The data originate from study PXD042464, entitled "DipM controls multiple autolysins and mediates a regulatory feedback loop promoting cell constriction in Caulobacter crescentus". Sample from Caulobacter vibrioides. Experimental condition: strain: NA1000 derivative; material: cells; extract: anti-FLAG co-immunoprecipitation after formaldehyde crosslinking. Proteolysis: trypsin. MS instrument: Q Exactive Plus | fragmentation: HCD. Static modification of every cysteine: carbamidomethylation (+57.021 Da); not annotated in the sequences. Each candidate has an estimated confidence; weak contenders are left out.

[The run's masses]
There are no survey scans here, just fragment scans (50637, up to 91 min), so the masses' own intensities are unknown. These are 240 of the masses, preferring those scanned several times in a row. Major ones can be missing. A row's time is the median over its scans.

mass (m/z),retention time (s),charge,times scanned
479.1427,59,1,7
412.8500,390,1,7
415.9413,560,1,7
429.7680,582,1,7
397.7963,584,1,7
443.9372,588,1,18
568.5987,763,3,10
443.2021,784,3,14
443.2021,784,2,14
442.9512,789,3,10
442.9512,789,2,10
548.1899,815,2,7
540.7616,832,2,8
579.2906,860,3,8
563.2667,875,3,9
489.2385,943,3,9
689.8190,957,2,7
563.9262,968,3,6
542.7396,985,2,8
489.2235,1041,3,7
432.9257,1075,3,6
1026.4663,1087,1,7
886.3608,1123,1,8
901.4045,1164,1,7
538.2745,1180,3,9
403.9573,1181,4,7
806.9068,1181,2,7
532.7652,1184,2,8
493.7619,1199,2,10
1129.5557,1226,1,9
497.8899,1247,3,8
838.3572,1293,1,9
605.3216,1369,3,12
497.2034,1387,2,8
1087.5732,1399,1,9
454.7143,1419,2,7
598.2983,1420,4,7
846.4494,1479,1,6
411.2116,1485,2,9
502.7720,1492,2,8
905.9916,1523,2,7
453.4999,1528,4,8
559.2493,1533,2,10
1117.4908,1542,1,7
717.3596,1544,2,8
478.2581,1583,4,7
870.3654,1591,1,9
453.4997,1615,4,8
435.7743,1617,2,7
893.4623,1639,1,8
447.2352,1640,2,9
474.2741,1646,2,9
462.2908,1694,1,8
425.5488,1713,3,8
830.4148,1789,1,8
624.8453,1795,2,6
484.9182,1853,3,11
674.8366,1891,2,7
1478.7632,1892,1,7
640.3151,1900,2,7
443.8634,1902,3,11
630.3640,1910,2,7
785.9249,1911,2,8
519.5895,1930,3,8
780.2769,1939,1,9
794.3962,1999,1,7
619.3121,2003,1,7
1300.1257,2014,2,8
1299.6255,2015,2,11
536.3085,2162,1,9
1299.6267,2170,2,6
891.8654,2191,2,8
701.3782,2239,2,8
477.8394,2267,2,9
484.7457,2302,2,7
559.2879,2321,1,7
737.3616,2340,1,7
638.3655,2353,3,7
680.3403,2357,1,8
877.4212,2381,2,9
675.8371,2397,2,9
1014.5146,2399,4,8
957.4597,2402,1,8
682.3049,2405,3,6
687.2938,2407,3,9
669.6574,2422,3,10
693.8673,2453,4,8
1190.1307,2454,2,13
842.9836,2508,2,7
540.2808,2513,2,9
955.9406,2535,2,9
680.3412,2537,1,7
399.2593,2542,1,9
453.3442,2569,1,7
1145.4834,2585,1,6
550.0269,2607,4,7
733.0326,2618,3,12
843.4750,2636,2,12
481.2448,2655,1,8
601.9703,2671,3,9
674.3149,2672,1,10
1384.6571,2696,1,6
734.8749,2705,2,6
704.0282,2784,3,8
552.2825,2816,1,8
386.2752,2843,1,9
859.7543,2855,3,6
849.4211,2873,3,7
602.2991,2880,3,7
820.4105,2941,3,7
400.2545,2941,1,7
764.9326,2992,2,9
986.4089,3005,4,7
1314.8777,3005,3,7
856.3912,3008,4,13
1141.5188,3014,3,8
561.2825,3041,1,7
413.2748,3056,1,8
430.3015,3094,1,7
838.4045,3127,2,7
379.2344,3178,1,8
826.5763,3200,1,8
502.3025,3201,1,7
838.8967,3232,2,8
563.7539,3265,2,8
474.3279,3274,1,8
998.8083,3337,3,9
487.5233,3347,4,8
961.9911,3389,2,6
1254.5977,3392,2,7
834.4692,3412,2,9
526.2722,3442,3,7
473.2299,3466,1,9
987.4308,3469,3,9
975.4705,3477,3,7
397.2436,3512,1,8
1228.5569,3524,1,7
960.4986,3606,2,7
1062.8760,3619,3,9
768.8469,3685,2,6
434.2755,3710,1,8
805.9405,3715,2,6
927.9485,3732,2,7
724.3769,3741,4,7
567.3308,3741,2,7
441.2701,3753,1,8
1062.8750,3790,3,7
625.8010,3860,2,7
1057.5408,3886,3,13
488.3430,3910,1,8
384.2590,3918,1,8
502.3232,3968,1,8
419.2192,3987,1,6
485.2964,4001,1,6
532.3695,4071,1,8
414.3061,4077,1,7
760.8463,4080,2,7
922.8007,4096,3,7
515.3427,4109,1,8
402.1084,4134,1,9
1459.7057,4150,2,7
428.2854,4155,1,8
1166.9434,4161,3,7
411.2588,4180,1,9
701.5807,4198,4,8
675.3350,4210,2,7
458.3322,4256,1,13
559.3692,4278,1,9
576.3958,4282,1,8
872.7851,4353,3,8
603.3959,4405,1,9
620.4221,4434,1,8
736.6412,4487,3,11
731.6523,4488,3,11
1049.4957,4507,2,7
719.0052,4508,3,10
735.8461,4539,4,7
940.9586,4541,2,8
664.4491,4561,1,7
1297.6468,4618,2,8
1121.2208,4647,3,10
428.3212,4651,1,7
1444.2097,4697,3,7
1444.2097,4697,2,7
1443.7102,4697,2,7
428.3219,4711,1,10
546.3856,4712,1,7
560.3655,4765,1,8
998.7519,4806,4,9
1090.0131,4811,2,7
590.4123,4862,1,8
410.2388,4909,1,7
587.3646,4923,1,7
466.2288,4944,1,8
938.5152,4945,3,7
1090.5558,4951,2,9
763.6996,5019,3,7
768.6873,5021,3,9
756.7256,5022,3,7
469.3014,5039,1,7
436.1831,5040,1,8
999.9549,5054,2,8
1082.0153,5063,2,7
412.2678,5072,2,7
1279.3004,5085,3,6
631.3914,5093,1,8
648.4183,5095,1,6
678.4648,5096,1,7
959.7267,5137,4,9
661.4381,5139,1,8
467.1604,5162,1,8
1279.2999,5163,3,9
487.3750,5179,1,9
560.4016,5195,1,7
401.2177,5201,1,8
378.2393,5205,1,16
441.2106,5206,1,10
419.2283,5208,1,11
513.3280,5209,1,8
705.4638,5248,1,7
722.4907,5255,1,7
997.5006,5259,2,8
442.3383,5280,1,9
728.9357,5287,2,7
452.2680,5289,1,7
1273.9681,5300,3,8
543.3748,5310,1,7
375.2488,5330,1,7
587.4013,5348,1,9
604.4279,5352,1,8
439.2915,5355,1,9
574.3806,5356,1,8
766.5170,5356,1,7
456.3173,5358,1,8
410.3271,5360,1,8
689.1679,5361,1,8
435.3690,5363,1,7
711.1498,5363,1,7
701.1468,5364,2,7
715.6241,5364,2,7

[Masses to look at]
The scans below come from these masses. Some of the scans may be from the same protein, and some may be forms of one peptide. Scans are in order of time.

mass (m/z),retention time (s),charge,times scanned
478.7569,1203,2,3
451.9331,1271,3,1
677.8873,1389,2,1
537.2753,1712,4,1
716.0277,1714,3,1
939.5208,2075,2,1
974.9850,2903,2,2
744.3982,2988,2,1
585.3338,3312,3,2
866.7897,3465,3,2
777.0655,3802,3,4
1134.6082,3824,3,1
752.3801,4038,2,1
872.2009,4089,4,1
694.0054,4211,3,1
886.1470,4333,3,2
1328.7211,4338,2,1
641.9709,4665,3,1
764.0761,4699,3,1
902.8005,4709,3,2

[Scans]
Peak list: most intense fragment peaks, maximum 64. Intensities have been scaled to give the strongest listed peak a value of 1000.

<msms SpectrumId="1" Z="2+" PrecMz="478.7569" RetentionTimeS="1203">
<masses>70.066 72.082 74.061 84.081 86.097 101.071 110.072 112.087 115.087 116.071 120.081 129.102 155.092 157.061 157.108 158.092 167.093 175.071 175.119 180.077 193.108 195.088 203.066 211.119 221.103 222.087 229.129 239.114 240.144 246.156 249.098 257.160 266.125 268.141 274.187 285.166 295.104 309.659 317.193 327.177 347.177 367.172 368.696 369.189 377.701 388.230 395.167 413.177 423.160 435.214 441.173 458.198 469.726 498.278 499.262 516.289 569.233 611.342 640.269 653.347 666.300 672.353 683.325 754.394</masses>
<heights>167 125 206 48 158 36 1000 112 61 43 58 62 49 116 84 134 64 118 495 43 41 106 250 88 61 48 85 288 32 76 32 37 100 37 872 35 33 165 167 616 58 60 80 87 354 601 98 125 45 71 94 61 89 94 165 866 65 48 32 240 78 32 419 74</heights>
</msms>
Proposed peptide: RQPWDVR
Match confidence: 80%
Alternatives: something else (prob. 20%)
Source protein: Uncharacterized protein (CCNA_00636, A0A0H3C692), if the peptide is right
Explained peaks: y_2+ 274.187, y_1+ 175.119, b_5+ 683.325, imm P 70.066, y_1-NH3+ 158.092, imm V 72.082, imm R-NH3 112.087, y_1-H2O+ 157.108, b_5-NH3+ 666.300, y_2-NH3+ 257.160, b_2-NH3+ 268.141, imm Q 101.071, b_2+ 285.166

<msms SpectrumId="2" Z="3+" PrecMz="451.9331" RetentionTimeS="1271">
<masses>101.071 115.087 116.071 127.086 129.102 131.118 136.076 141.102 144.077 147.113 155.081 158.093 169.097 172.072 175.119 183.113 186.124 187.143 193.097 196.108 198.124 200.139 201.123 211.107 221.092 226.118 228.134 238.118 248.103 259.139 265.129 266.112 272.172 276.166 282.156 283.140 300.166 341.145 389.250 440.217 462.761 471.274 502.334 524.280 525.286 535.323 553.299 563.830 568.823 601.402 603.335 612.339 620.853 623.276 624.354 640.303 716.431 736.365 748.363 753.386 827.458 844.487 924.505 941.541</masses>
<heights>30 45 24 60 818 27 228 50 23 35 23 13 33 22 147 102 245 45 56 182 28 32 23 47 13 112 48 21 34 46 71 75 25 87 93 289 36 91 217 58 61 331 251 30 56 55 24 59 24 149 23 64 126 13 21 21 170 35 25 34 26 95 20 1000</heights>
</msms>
Proposed peptide: INGKPQDVIITR
Match confidence: 99%
Alternatives: none close
Source protein: Uncharacterized protein (CCNA_00636, A0A0H3C692)
Explained peaks: y_8+ 941.541, y_8++ 471.274, y_4+ 502.334, y_3-H2O++ 186.124, y_3+ 389.250, y_6+ 716.431, y_5+ 601.402, y_1+ 175.119, y_11++ 620.853, int(PQ) 226.118, y_7+ 844.487, int(PQD) 341.145, y_2+ 276.166, y_11-NH3++ 612.339, y_8-NH3++ 462.761, y_10++ 563.830, int(PQDV) 440.217, y_9++ 535.323, b_2+ 228.134, b_2-NH3+ 211.107, y_2-NH3+ 259.139, int(NGK) 300.166, b_7-NH3+ 736.365, b_7+ 753.386, a_2+ 200.139, imm Q 101.071, b_4-H2O++ 198.124, y_7-NH3+ 827.458, int(PQDVI) 553.299, int(NG-CO) 144.077, int(NG) 172.072, y_8-NH3+ 924.505, y_1-NH3+ 158.093

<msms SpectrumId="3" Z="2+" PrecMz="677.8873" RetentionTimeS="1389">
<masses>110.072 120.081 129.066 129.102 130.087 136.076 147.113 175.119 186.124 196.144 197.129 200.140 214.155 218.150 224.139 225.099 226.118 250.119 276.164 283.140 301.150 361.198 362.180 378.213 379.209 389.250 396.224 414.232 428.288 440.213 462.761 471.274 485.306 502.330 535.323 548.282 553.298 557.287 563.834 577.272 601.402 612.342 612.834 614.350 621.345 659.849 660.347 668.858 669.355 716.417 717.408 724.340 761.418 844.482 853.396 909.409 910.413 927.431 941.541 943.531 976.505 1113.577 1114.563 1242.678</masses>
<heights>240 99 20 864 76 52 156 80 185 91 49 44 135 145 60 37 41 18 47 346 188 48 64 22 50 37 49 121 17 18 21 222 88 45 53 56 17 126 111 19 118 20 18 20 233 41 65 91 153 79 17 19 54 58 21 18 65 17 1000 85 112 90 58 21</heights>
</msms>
Against scan 2, this peptide measures about 0.98 Da heavier. Recurring here: scan 2's y_4+, y_5+, y_6+, y_7+, y_8+, y_8++, y_9++ and y_10++. Moved by the same mass, divided by the ion's charge: scan 2's y_11++ to 621.345.
Proposed peptide: IN(deam)GKPQDVIITR
Match confidence: 99%
Alternatives: none close
Source protein: Uncharacterized protein (CCNA_00636, A0A0H3C692)
Explained peaks: y_8+ 941.541, y_11++ 621.345, y_8++ 471.274, int(N(deam)GK) 301.150, b_4+ 414.232, y_5+ 601.402, y_10++ 563.834, y_4-NH3+ 485.306, y_1+ 175.119, y_6+ 716.417, y_7+ 844.482, y_9++ 535.323, b_4-H2O+ 396.224, y_2+ 276.164, y_4+ 502.330, y_3+ 389.250, y_8-NH3++ 462.761, y_11-H2O++ 612.342, int(PQDV) 440.213, y_11-NH3++ 612.834, int(PQDVI) 553.298

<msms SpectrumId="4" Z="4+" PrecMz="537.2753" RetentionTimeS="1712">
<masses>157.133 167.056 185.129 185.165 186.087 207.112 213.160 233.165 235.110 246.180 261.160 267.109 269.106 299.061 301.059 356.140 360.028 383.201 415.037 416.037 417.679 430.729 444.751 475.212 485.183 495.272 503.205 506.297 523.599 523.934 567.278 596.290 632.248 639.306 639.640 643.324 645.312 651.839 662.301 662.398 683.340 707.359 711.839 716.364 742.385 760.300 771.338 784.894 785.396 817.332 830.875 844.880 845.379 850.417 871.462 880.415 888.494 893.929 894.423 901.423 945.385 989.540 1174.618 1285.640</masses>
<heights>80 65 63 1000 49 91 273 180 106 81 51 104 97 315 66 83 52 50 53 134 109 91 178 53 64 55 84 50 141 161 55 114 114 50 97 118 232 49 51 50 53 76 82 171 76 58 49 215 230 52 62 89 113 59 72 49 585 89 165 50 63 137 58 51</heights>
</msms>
Proposed peptide: VLFSMHEQGQTPERPYVK
Match confidence: 99%
Alternatives: none close
Source protein: DNA gyrase subunit A (gyrA, A0A0H3C8L4)
Explained peaks: a_2+ 185.165, y_7+ 888.494, b_2+ 213.160, y_16+++ 645.312, y_13++ isotope 785.396, y_13++ 784.894, int(LF-CO) 233.165, y_7++ 444.751, y_12++ 716.364, y_13+++ isotope 523.934, y_13+++ 523.599, y_8+ 989.540, y_11-NH3++ 643.324, y_15+++ 596.290, int(FS) 235.110, int(HE) 267.109, int(MH) 269.106, int(FS-CO) 207.112, y_15++ 893.929, int(FSMH) 503.205, int(SMH) 356.140, y_2+ 246.180, int(PERPYV) 742.385, y_12-H2O++ 707.359, y_7-NH3+ 871.462, int(SMHE) 485.183, y_14++ 850.417, y_10+ 1174.618, y_14+++ 567.278, y_8++ 495.272, int(LF) 261.160, y_4+ 506.297, int(PER) 383.201, y_5+ 662.398, y_11++ 651.839, int(QG) 186.087

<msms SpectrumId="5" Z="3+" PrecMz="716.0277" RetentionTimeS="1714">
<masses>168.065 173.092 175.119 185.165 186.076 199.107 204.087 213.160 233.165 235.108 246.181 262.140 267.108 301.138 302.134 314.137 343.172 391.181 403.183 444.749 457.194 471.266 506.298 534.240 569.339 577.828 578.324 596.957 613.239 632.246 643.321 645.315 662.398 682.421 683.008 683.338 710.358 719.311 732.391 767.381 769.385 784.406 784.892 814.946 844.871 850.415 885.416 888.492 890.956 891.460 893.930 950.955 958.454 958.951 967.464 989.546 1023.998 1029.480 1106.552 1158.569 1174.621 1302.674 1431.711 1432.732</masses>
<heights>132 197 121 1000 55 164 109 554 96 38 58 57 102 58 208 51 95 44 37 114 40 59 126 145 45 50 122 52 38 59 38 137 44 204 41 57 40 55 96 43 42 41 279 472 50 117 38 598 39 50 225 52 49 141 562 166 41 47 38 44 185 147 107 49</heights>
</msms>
Same neutral mass as scan 4, in a different charge state and at about the same time. Shared peaks include scan 4's y_7+, y_7++, y_8+, y_10+, y_13++, y_14++, y_15++ and y_16+++.
Proposed peptide: VLFSMHEQGQTPERPYVK
Match confidence: 99%
Alternatives: none close
Source protein: DNA gyrase subunit A (gyrA, A0A0H3C8L4)
Explained peaks: a_2+ 185.165, y_7+ 888.492, y_16++ 967.464, b_2+ 213.160, y_13++ 784.892, y_15++ 893.930, y_10+ 1174.621, y_8+ 989.546, int(TP) 199.107, y_11+ 1302.674, y_16-NH3++ 958.951, y_16+++ 645.315, y_4+ 506.298, y_14++ 850.415, y_7++ 444.749, y_12+ 1431.711, int(HE) 267.108, y_2+ 246.181, y_17+++ isotope 683.338, b_16++ 950.955, y_16-H2O++ 958.454, b_9+ 1029.480, y_5+ 662.398, y_17+++ 683.008, y_17++ 1023.998, precursor-NH3+++ 710.358, int(FS) 235.108, y_15-NH3++ 885.416, int(PERPY) 643.321

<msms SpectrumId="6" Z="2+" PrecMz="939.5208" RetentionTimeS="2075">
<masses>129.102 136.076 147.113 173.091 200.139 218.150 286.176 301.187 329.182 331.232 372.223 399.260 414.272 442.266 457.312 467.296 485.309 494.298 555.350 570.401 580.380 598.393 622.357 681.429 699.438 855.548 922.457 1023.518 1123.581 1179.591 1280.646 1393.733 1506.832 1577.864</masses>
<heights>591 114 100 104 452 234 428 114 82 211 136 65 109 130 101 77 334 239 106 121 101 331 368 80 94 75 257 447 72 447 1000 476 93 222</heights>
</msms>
Proposed peptide: AKTALITGVTGQDGAYLAK
Match confidence: 99%
Alternatives: none close
Source protein: GDP-mannose 4,6-dehydratase (gmd, H7C7I0)
Explained peaks: y_13+ 1280.646, y_1-H2O+ 129.102, y_14+ 1393.733, b_2+ 200.139, y_12+ 1179.591, y_10+ 1023.518, int(TAL) 286.176, y_6+ 622.357, b_5+ 485.309, b_6+ 598.393, y_9+ 922.457, y_4+ 494.298, y_2+ 218.150, y_16+ 1577.864, y_3+ 331.232, b_4+ 372.223, a_6+ 570.401, imm Y 136.076, b_3+ 301.187, int(KTAL) 414.272, int(TA) 173.091, b_6-H2O+ 580.380, a_5+ 457.312, y_1+ 147.113, b_7+ 699.438, b_7-H2O+ 681.429, b_5-H2O+ 467.296, int(TALI) 399.260

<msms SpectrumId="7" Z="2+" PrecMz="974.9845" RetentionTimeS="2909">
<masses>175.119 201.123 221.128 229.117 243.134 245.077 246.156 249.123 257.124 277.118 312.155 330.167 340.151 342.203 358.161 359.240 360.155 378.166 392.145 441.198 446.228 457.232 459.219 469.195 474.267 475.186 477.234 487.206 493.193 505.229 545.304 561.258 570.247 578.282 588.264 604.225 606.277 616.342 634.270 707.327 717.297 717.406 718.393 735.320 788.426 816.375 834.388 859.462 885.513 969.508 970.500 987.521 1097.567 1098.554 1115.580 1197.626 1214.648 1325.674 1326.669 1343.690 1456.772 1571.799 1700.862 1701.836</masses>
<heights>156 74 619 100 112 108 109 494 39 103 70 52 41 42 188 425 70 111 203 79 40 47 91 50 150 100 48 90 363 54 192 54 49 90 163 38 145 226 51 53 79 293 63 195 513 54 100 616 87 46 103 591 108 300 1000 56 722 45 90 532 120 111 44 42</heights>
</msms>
Proposed peptide: TFEDLEVQQAATAADLAR
Match confidence: 99%
Alternatives: none close
Source protein: Uncharacterized protein (CCNA_00636, A0A0H3C692)
Explained peaks: y_11+ 1115.580, y_12+ 1214.648, a_2+ 221.128, y_9+ 859.462, y_10+ 987.521, y_13+ 1343.690, y_8+ 788.426, b_2+ 249.123, y_3+ 359.240, b_4+ 493.193, y_11-NH3+ 1098.554, y_6+ 616.342, int(FED) 392.145, b_6+ 735.320, y_5+ 545.304, int(EDL) 358.161, b_5-H2O+ 588.264, y_1+ 175.119, y_4+ 474.267, b_5+ 606.277, y_14+ 1456.772, int(LE) 243.134, b_3+ 378.166, y_15+ 1571.799, y_2+ 246.156, int(ED) 245.077, y_11-H2O+ 1097.567, y_10-NH3+ 970.500, int(FE) 277.118, b_7+ 834.388, int(DL) 229.117, b_4-H2O+ 475.186, a_5+ 578.282, int(EDLE) 487.206, y_13-NH3+ 1326.669, int(DL-CO) 201.123, b_3-H2O+ 360.155, y_12-NH3+ 1197.626, b_7-H2O+ 816.375, int(FEDL) 505.229, a_6+ 707.327, int(DLEV) 457.232, y_10-H2O+ 969.508, y_13-H2O+ 1325.674, int(LEV) 342.203, int(EDL-H2O) 340.151, int(QQ) 257.124

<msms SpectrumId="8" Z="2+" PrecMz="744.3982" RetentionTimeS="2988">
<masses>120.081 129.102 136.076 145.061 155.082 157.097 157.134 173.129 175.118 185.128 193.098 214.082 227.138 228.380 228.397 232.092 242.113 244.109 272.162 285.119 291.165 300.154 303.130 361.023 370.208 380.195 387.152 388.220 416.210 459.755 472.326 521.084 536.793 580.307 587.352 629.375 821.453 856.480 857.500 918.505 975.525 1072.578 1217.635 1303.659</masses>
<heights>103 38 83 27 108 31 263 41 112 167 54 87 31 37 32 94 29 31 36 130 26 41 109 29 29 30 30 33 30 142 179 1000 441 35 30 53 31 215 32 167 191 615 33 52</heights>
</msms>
Proposed peptide: ALSGSPGPSFDALIR
Match confidence: 99%
Alternatives: none close
Source protein: Lysozyme inhibitor LprI-like N-terminal domain-containing protein (CCNA_03081, A0A0H3CCB4)
Explained peaks: y_10+ 1072.578, y_10++ 536.793, a_2+ 157.134, y_9+ 975.525, y_4+ 472.326, y_8+ 918.505, b_2+ 185.128, y_8++ 459.755, y_1+ 175.118, int(PG) 155.082, imm F 120.081, int(SGS) 232.092, int(SGS-H2O) 214.082, y_13+ 1303.659, int(DAL) 300.154, b_3+ 272.162, y_11++ 580.307, a_5+ 388.220, y_7+ 821.453, y_5+ 587.352, b_5+ 416.210, int(GSP) 242.113, int(SG) 145.061

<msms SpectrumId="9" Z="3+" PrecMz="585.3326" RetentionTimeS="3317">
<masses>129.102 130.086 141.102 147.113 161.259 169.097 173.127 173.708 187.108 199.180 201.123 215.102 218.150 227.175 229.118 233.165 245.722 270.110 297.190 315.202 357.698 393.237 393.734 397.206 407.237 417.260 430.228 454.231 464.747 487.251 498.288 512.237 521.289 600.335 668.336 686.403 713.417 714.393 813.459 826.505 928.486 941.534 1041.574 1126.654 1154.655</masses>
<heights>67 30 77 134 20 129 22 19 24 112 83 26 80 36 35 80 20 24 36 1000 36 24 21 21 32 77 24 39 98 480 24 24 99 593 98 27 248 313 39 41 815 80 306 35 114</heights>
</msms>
Proposed peptide: FLRPAEVDLLLGDPAK
Match confidence: 99%
Alternatives: none close
Source protein: GDP-mannose 4,6-dehydratase (gmd, H7C7I0)
Explained peaks: y_3+ 315.202, b_8+ 928.486, y_6+ 600.335, y_5+ 487.251, b_6+ 714.393, b_9+ 1041.574, y_7+ 713.417, y_1+ 147.113, int(PA) 169.097, b_10+ 1154.655, int(LL-CO) 199.180, b_9++ 521.289, b_8++ 464.747, y_2-NH3+ 201.123, y_9+ 941.534, y_2+ 218.150, a_2+ 233.165, b_3+ 417.260, int(PA-CO) 141.102, y_1-H2O+ 129.102, y_8+ 826.505, b_7+ 813.459, int(LL) 227.175, y_3-H2O+ 297.190, b_6++ 357.698, a_10+ 1126.654, int(EV) 229.118, b_7++ 407.237, y_1-NH3+ 130.086, int(VD) 215.102, int(PAEVD) 512.237, int(VD-CO) 187.108, y_4+ 430.228, int(GDP) 270.110, int(PAEV) 397.206

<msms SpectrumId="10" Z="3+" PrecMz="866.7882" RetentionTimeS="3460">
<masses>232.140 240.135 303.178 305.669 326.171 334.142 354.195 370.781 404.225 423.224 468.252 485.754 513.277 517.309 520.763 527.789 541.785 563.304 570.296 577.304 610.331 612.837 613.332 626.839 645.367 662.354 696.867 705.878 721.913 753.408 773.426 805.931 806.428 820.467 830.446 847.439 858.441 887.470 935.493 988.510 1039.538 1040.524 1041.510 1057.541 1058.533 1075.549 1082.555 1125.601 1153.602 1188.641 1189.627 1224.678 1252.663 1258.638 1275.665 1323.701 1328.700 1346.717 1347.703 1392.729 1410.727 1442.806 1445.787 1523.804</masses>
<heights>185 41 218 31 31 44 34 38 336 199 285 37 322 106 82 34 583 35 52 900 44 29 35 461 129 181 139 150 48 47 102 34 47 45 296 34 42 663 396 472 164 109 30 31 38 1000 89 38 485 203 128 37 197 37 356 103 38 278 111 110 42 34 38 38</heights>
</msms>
Proposed peptide: LRGGEPPLDFAVASLSTGGQQLTAGR
Match confidence: 90%
Alternatives: none close
Source protein: Uncharacterized protein (CCNA_00636, A0A0H3C692)
Explained peaks: y_11+ 1075.549, b_11++ 577.304, y_9+ 887.470, b_10++ 541.785, b_11+ 1153.602, y_10+ 988.510, b_12++ 626.839, b_9+ 935.493, y_13+ 1275.665, y_4+ 404.225, b_5+ 513.277, y_8+ 830.446, b_9++ 468.252, y_14+ 1346.717, y_3+ 303.178, y_12+ 1188.641, int(PPLD) 423.224, b_12+ 1252.663, y_2+ 232.140, b_13++ 662.354, b_14++ 705.878, b_14-H2O++ 696.867, y_6+ 645.367, b_14-H2O+ 1392.729, y_5+ 517.309, b_13+ 1323.701, y_7+ 773.426, b_10+ 1082.555, int(PPLDF) 570.296, b_15-H2O++ 753.408, b_16++ isotope 806.428, b_8+ 820.467, b_6+ 610.331, int(DFA) 334.142, b_14+ 1410.727, y_11-NH3+ 1058.533, a_11+ 1125.601, y_14-H2O+ 1328.700, y_15+ 1445.787, b_15+ 1523.804, y_10-H2O++ 485.754, a_12+ 1224.678, y_13-NH3+ 1258.638, b_17-H2O++ 847.439, b_7++ 354.195, b_16++ 805.931, b_6++ 305.669, int(PLD) 326.171, y_11-H2O+ 1057.541

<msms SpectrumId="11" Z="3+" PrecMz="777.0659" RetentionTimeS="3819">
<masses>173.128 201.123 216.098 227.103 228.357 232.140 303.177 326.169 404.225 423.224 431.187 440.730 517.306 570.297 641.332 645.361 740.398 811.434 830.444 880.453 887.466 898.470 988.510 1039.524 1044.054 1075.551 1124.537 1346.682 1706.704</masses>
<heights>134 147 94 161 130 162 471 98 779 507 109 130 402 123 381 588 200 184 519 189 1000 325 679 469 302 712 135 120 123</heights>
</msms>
Against scan 10, the neutral mass is about 269.17 Da lighter. The peaks in common include that scan's y_3+, y_4+, y_5+, y_6+, y_8+, y_9+, y_10+ and y_11+.
Proposed peptide: GGEPPLDFAVASLSTGGQQLTAGR
Match confidence: 90%
Alternatives: none close
Source protein: Uncharacterized protein (CCNA_00636, A0A0H3C692)
Explained peaks: y_9+ 887.466, y_4+ 404.225, y_11+ 1075.551, y_10+ 988.510, y_6+ 645.361, y_8+ 830.444, int(PPLD) 423.224, y_3+ 303.177, y_5+ 517.306, y_2+ 232.140, int(EP) 227.103, int(SL) 201.123, int(SL-CO) 173.128, y_14+ 1346.682, int(PLD) 326.169, a_3+ 216.098

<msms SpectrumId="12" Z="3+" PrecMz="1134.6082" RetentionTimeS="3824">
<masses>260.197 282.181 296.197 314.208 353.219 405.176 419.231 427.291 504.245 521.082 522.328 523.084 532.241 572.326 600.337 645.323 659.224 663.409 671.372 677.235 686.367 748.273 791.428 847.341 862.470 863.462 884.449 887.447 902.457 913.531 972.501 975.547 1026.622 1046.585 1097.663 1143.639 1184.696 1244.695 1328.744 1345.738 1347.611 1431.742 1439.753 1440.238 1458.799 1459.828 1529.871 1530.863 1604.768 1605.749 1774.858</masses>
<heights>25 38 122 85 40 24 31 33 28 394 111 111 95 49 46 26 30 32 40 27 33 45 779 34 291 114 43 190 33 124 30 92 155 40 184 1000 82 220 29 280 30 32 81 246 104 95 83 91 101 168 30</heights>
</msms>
Proposed peptide: LSILSGDKVLASGSSADGDVALTTPALAPGDYVLK
Match confidence: 99%
Alternatives: none close
Source protein: Uncharacterized protein (CCNA_00636, A0A0H3C692)
Explained peaks: y_11+ 1143.639, y_7+ 791.428, y_8+ 862.470, y_13+ 1345.738, y_12+ 1244.695, b_19++ 887.447, b_11+ 1097.663, b_10+ 1026.622, b_9+ 913.531, b_3-H2O+ 296.197, y_17-H2O++ 863.462, y_4+ 522.328, y_14+ 1458.799, int(PGDYV) 532.241, y_9+ 975.547, y_15+ isotope 1530.863, b_3+ 314.208, y_15+ 1529.871, b_12+ 1184.696, y_11++ 572.326, y_10+ 1046.585, int(PALA) 353.219, int(PAL) 282.181, b_4+ 427.291, b_7+ 686.367, b_31-H2O++ 1431.742, b_21++ 972.501, b_14+ 1328.744, int(PGDYVL) 645.323, y_2+ 260.197

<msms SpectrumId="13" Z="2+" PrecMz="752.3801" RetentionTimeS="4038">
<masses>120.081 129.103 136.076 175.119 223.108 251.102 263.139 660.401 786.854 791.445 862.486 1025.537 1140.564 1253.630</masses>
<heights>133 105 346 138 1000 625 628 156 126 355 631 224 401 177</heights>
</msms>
Proposed peptide: SYLDYAMSVIVSR
Match confidence: 99%
Alternatives: none close
Source protein: DNA gyrase subunit A (gyrA, A0A0H3C8L4)
Explained peaks: a_2+ 223.108, y_8+ 862.486, b_2+ 251.102, y_10+ 1140.564, y_7+ 791.445, imm Y 136.076, y_9+ 1025.537, y_6+ 660.401, y_1+ 175.119

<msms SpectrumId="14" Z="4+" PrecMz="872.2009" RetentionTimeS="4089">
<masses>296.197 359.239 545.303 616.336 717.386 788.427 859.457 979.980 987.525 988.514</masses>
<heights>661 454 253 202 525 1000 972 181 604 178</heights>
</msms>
Compared with scan 7, the neutral mass is about 1536.82 Da heavier. The peaks in common include scan 7's y_3+, y_5+, y_6+, y_8+, y_9+ and y_10+.
Proposed peptide: ITVVADAPPTPAEFKTFEDLEVQQAATAADLAR
Match confidence: 60%
Alternatives: something else (prob. 40%)
Source protein: Uncharacterized protein (CCNA_00636, A0A0H3C692), if the peptide is right
Explained peaks: y_8+ 788.427, y_9+ 859.457, b_3-H2O+ 296.197, y_10+ 987.525, y_7+ 717.386, y_3+ 359.239, y_5+ 545.303, y_6+ 616.336

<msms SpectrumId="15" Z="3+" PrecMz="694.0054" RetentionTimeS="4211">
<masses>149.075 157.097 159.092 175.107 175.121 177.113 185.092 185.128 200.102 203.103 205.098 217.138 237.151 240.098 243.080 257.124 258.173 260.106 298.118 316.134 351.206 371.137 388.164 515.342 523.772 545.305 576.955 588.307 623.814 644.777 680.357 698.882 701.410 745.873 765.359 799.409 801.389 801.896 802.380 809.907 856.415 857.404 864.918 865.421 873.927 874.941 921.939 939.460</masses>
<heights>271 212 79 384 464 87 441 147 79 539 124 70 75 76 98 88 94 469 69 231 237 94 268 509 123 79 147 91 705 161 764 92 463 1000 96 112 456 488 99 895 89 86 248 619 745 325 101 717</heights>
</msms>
Proposed peptide: TTMQQMIAEMVDADIARR
Match confidence: 99%
Alternatives: none close
Source protein: GDP-mannose 4,6-dehydratase (gmd, H7C7I0)
Explained peaks: y_13++ 745.873, y_14++ 809.907, y_12++ 680.357, y_15++ 873.927, y_16++ 939.460, y_11++ 623.814, y_15-NH3++ 865.421, b_2+ 203.103, y_4+ 515.342, y_14-NH3++ isotope 801.896, int(MQ) 260.106, y_1+ 175.121, y_6+ 701.410, y_14-NH3++ 801.389, b_2-H2O+ 185.092, a_2+ 175.107, int(MQQ) 388.164, y_15-H2O++ 864.918, y_6++ 351.206, b_3-H2O+ 316.134, int(IA) 185.128, y_9++ 523.772, y_7-NH3+ 799.409, y_4++ 258.173, y_10++ 588.307, int(QQ) 257.124

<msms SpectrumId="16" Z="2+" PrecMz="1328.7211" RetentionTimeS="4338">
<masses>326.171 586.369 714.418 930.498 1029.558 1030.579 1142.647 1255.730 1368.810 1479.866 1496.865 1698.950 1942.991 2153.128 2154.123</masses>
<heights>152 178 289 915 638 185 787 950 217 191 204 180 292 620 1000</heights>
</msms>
Proposed peptide: LVGSFPIDESDQILLVTDQGQLIR
Match confidence: 90%
Alternatives: none close
Source protein: DNA gyrase subunit A (gyrA, A0A0H3C8L4)
Explained peaks: y_19+ isotope 2154.123, y_11+ 1255.730, y_8+ 930.498, y_10+ 1142.647, y_9+ 1029.558, y_19+ 2153.128, b_18+ 1942.991, b_7+ 714.418, y_12+ 1368.810, y_13+ 1496.865, y_13-NH3+ 1479.866, y_15+ 1698.950, y_5+ 586.369, int(PID) 326.171

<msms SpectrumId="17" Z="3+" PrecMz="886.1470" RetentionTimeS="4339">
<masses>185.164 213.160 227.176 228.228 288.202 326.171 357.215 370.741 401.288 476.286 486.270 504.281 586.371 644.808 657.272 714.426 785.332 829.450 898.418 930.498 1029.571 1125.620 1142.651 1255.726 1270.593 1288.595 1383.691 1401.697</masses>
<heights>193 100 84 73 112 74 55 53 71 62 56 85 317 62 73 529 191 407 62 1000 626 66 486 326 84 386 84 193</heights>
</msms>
The same neutral mass as scan 16, at another charge and at about the same time. The peaks in common include scan 16's b_7+, y_5+, y_8+, y_9+, y_10+ and y_11+.
Proposed peptide: LVGSFPIDESDQILLVTDQGQLIR
Match confidence: 99%
Alternatives: none close
Source protein: DNA gyrase subunit A (gyrA, A0A0H3C8L4)
Explained peaks: y_8+ 930.498, y_9+ 1029.571, b_7+ 714.426, y_10+ 1142.651, b_8+ 829.450, b_12+ 1288.595, y_11+ 1255.726, y_5+ 586.371, a_2+ 185.164, b_13+ 1401.697, y_2+ 288.202, b_2+ 213.160, b_5+ 504.281, b_13-H2O+ 1383.691, b_12-H2O+ 1270.593, int(IL) 227.176, int(PID) 326.171, int(PIDESD) 657.272, y_3+ 401.288, y_10-NH3+ 1125.620, a_5+ 476.286, b_5-H2O+ 486.270, b_4+ 357.215

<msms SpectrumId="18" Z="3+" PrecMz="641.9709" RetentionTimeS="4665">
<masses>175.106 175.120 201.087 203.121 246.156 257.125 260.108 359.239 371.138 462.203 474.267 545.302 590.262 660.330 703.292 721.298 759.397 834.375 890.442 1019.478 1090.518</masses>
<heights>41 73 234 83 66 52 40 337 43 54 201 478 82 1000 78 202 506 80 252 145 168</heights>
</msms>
Against scan 15, this peptide measures about 156.10 Da lighter. The peaks in common include scan 15's y_1+. Moved by the same mass: that scan's y_4+ to 359.239 (y_3+ here), y_6+ to 545.302 (y_5+ here).
Proposed peptide: TTMQQMIAEMVDADIAR
Match confidence: 99%
Alternatives: none close
Source protein: GDP-mannose 4,6-dehydratase (gmd, H7C7I0)
Explained peaks: y_6+ 660.330, y_7+ 759.397, y_5+ 545.302, y_3+ 359.239, y_8+ 890.442, int(AE) 201.087, b_6+ 721.298, y_4+ 474.267, y_10+ 1090.518, y_9+ 1019.478, b_5+ 590.262, b_7+ 834.375, b_6-H2O+ 703.292, y_1+ 175.120, y_2+ 246.156, b_4+ 462.203, int(QQ) 257.125, a_2+ 175.106, int(MQ) 260.108

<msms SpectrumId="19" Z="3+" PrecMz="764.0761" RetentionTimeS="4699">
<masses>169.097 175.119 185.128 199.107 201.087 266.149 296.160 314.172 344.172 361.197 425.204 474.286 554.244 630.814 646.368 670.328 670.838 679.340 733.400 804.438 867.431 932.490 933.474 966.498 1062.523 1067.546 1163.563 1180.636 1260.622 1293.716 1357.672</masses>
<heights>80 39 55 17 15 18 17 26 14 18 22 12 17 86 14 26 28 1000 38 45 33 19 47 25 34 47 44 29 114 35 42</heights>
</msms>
Proposed peptide: IAELGAAEEILLTVSSEGFGKR
Match confidence: 90%
Alternatives: none close
Source protein: DNA gyrase subunit A (gyrA, A0A0H3C8L4)
Explained peaks: b_2+ 185.128, y_10+ 1067.546, y_1+ 175.119, y_12+ 1293.716, y_8+ 867.431, y_11+ 1180.636, b_3+ 314.172, y_9+ 966.498, y_18++ 932.490, b_3-H2O+ 296.160

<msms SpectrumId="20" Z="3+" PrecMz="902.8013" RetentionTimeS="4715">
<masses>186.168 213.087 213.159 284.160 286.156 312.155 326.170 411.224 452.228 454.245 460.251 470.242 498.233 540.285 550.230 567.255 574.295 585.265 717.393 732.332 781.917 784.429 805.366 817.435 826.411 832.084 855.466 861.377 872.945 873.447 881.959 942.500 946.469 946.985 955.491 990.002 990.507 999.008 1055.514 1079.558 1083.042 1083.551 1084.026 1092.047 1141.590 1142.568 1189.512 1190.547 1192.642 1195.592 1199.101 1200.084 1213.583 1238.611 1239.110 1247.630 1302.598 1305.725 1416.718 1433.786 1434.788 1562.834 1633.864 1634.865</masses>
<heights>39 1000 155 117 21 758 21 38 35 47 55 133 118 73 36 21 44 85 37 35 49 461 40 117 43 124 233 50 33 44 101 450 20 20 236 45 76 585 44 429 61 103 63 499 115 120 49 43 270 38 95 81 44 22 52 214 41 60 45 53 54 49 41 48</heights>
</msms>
Proposed peptide: VLPDVWSFEAEQILHSAPLNGLDR
Match confidence: 99%
Alternatives: none close
Source protein: Uncharacterized protein (CCNA_00636, A0A0H3C692)
Explained peaks: int(PD) 213.087, int(PDV) 312.155, y_18++ 999.008, y_19++ 1092.047, y_7+ 784.429, y_9+ 942.500, y_10+ 1079.558, y_11+ 1192.642, y_17++ 955.491, y_8+ 855.466, y_22++ 1247.630, b_2+ 213.159, y_22+++ 832.084, int(PDVW) 498.233, y_15++ 817.435, y_20++ 1141.590, y_19-H2O++ isotope 1083.551, y_16++ 881.959, y_21++ 1199.101, int(PDVWS) 585.265, y_18-H2O++ isotope 990.507, y_10++ 540.285, y_19-H2O++ 1083.042, y_12+ 1305.725, y_4+ 460.251, y_13+ isotope 1434.788, y_13+ 1433.786, y_22-NH3++ 1239.110, y_14++ 781.917, y_14+ 1562.834, y_15+ isotope 1634.865, y_18-H2O++ 990.002, y_16-NH3++ 873.447, b_9-H2O+ 1055.514, y_5+ 574.295, y_15+ 1633.864, y_13++ 717.393, int(WSFE) 550.230, int(PDVWSF) 732.332, y_16-H2O++ 872.945, y_22-H2O++ 1238.611, int(LPD) 326.170, int(VW) 286.156, y_17-NH3++ 946.985

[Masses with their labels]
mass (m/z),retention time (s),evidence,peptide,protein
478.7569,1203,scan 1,RQPWDVR (uncertain),"Uncharacterized protein (A0A0H3C692), if the peptide is right"
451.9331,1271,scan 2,INGKPQDVIITR,Uncharacterized protein (A0A0H3C692)
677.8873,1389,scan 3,IN(deam)GKPQDVIITR,Uncharacterized protein (A0A0H3C692)
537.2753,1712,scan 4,VLFSMHEQGQTPERPYVK,gyrA
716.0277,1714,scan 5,VLFSMHEQGQTPERPYVK,gyrA
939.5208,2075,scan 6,AKTALITGVTGQDGAYLAK,gmd
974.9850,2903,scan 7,TFEDLEVQQAATAADLAR,Uncharacterized protein (A0A0H3C692)
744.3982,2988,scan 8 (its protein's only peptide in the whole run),ALSGSPGPSFDALIR,Lysozyme inhibitor LprI-like N-terminal domain-containing protein (A0A0H3CCB4) (rests on one peptide)
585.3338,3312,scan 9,FLRPAEVDLLLGDPAK,gmd
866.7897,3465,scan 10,LRGGEPPLDFAVASLSTGGQQLTAGR,Uncharacterized protein (A0A0H3C692)
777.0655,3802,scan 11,GGEPPLDFAVASLSTGGQQLTAGR,Uncharacterized protein (A0A0H3C692)
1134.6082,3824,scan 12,LSILSGDKVLASGSSADGDVALTTPALAPGDYVLK,Uncharacterized protein (A0A0H3C692)
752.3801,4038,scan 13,SYLDYAMSVIVSR,gyrA
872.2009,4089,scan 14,ITVVADAPPTPAEFKTFEDLEVQQAATAADLAR (uncertain),"Uncharacterized protein (A0A0H3C692), if the peptide is right"
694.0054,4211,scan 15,TTMQQMIAEMVDADIARR,gmd
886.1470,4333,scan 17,LVGSFPIDESDQILLVTDQGQLIR,gyrA
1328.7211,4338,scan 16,LVGSFPIDESDQILLVTDQGQLIR,gyrA
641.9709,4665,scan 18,TTMQQMIAEMVDADIAR,gmd
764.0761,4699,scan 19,IAELGAAEEILLTVSSEGFGKR,gyrA
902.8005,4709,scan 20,VLPDVWSFEAEQILHSAPLNGLDR,Uncharacterized protein (A0A0H3C692)

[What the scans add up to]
- Scans 2, 3, 7, 10, 11, 12 and 20: 6 peptides of Uncharacterized protein (CCNA_00636, A0A0H3C692). These scans cover residues 35-46, 126-151, 167-201 and 229-270 of its 283 residues. Scans 1 and 14 may belong here too.
- Scans 4, 5, 13, 16, 17 and 19: 4 peptides of DNA gyrase subunit A (gyrA, A0A0H3C8L4). These scans cover residues 29-41, 57-74, 795-816 and 844-867 of its 919 residues.
- Scans 6, 9, 15 and 18: 4 peptides of GDP-mannose 4,6-dehydratase (gmd, H7C7I0). These scans cover residues 2-20, 279-294 and 305-322 of its 325 residues.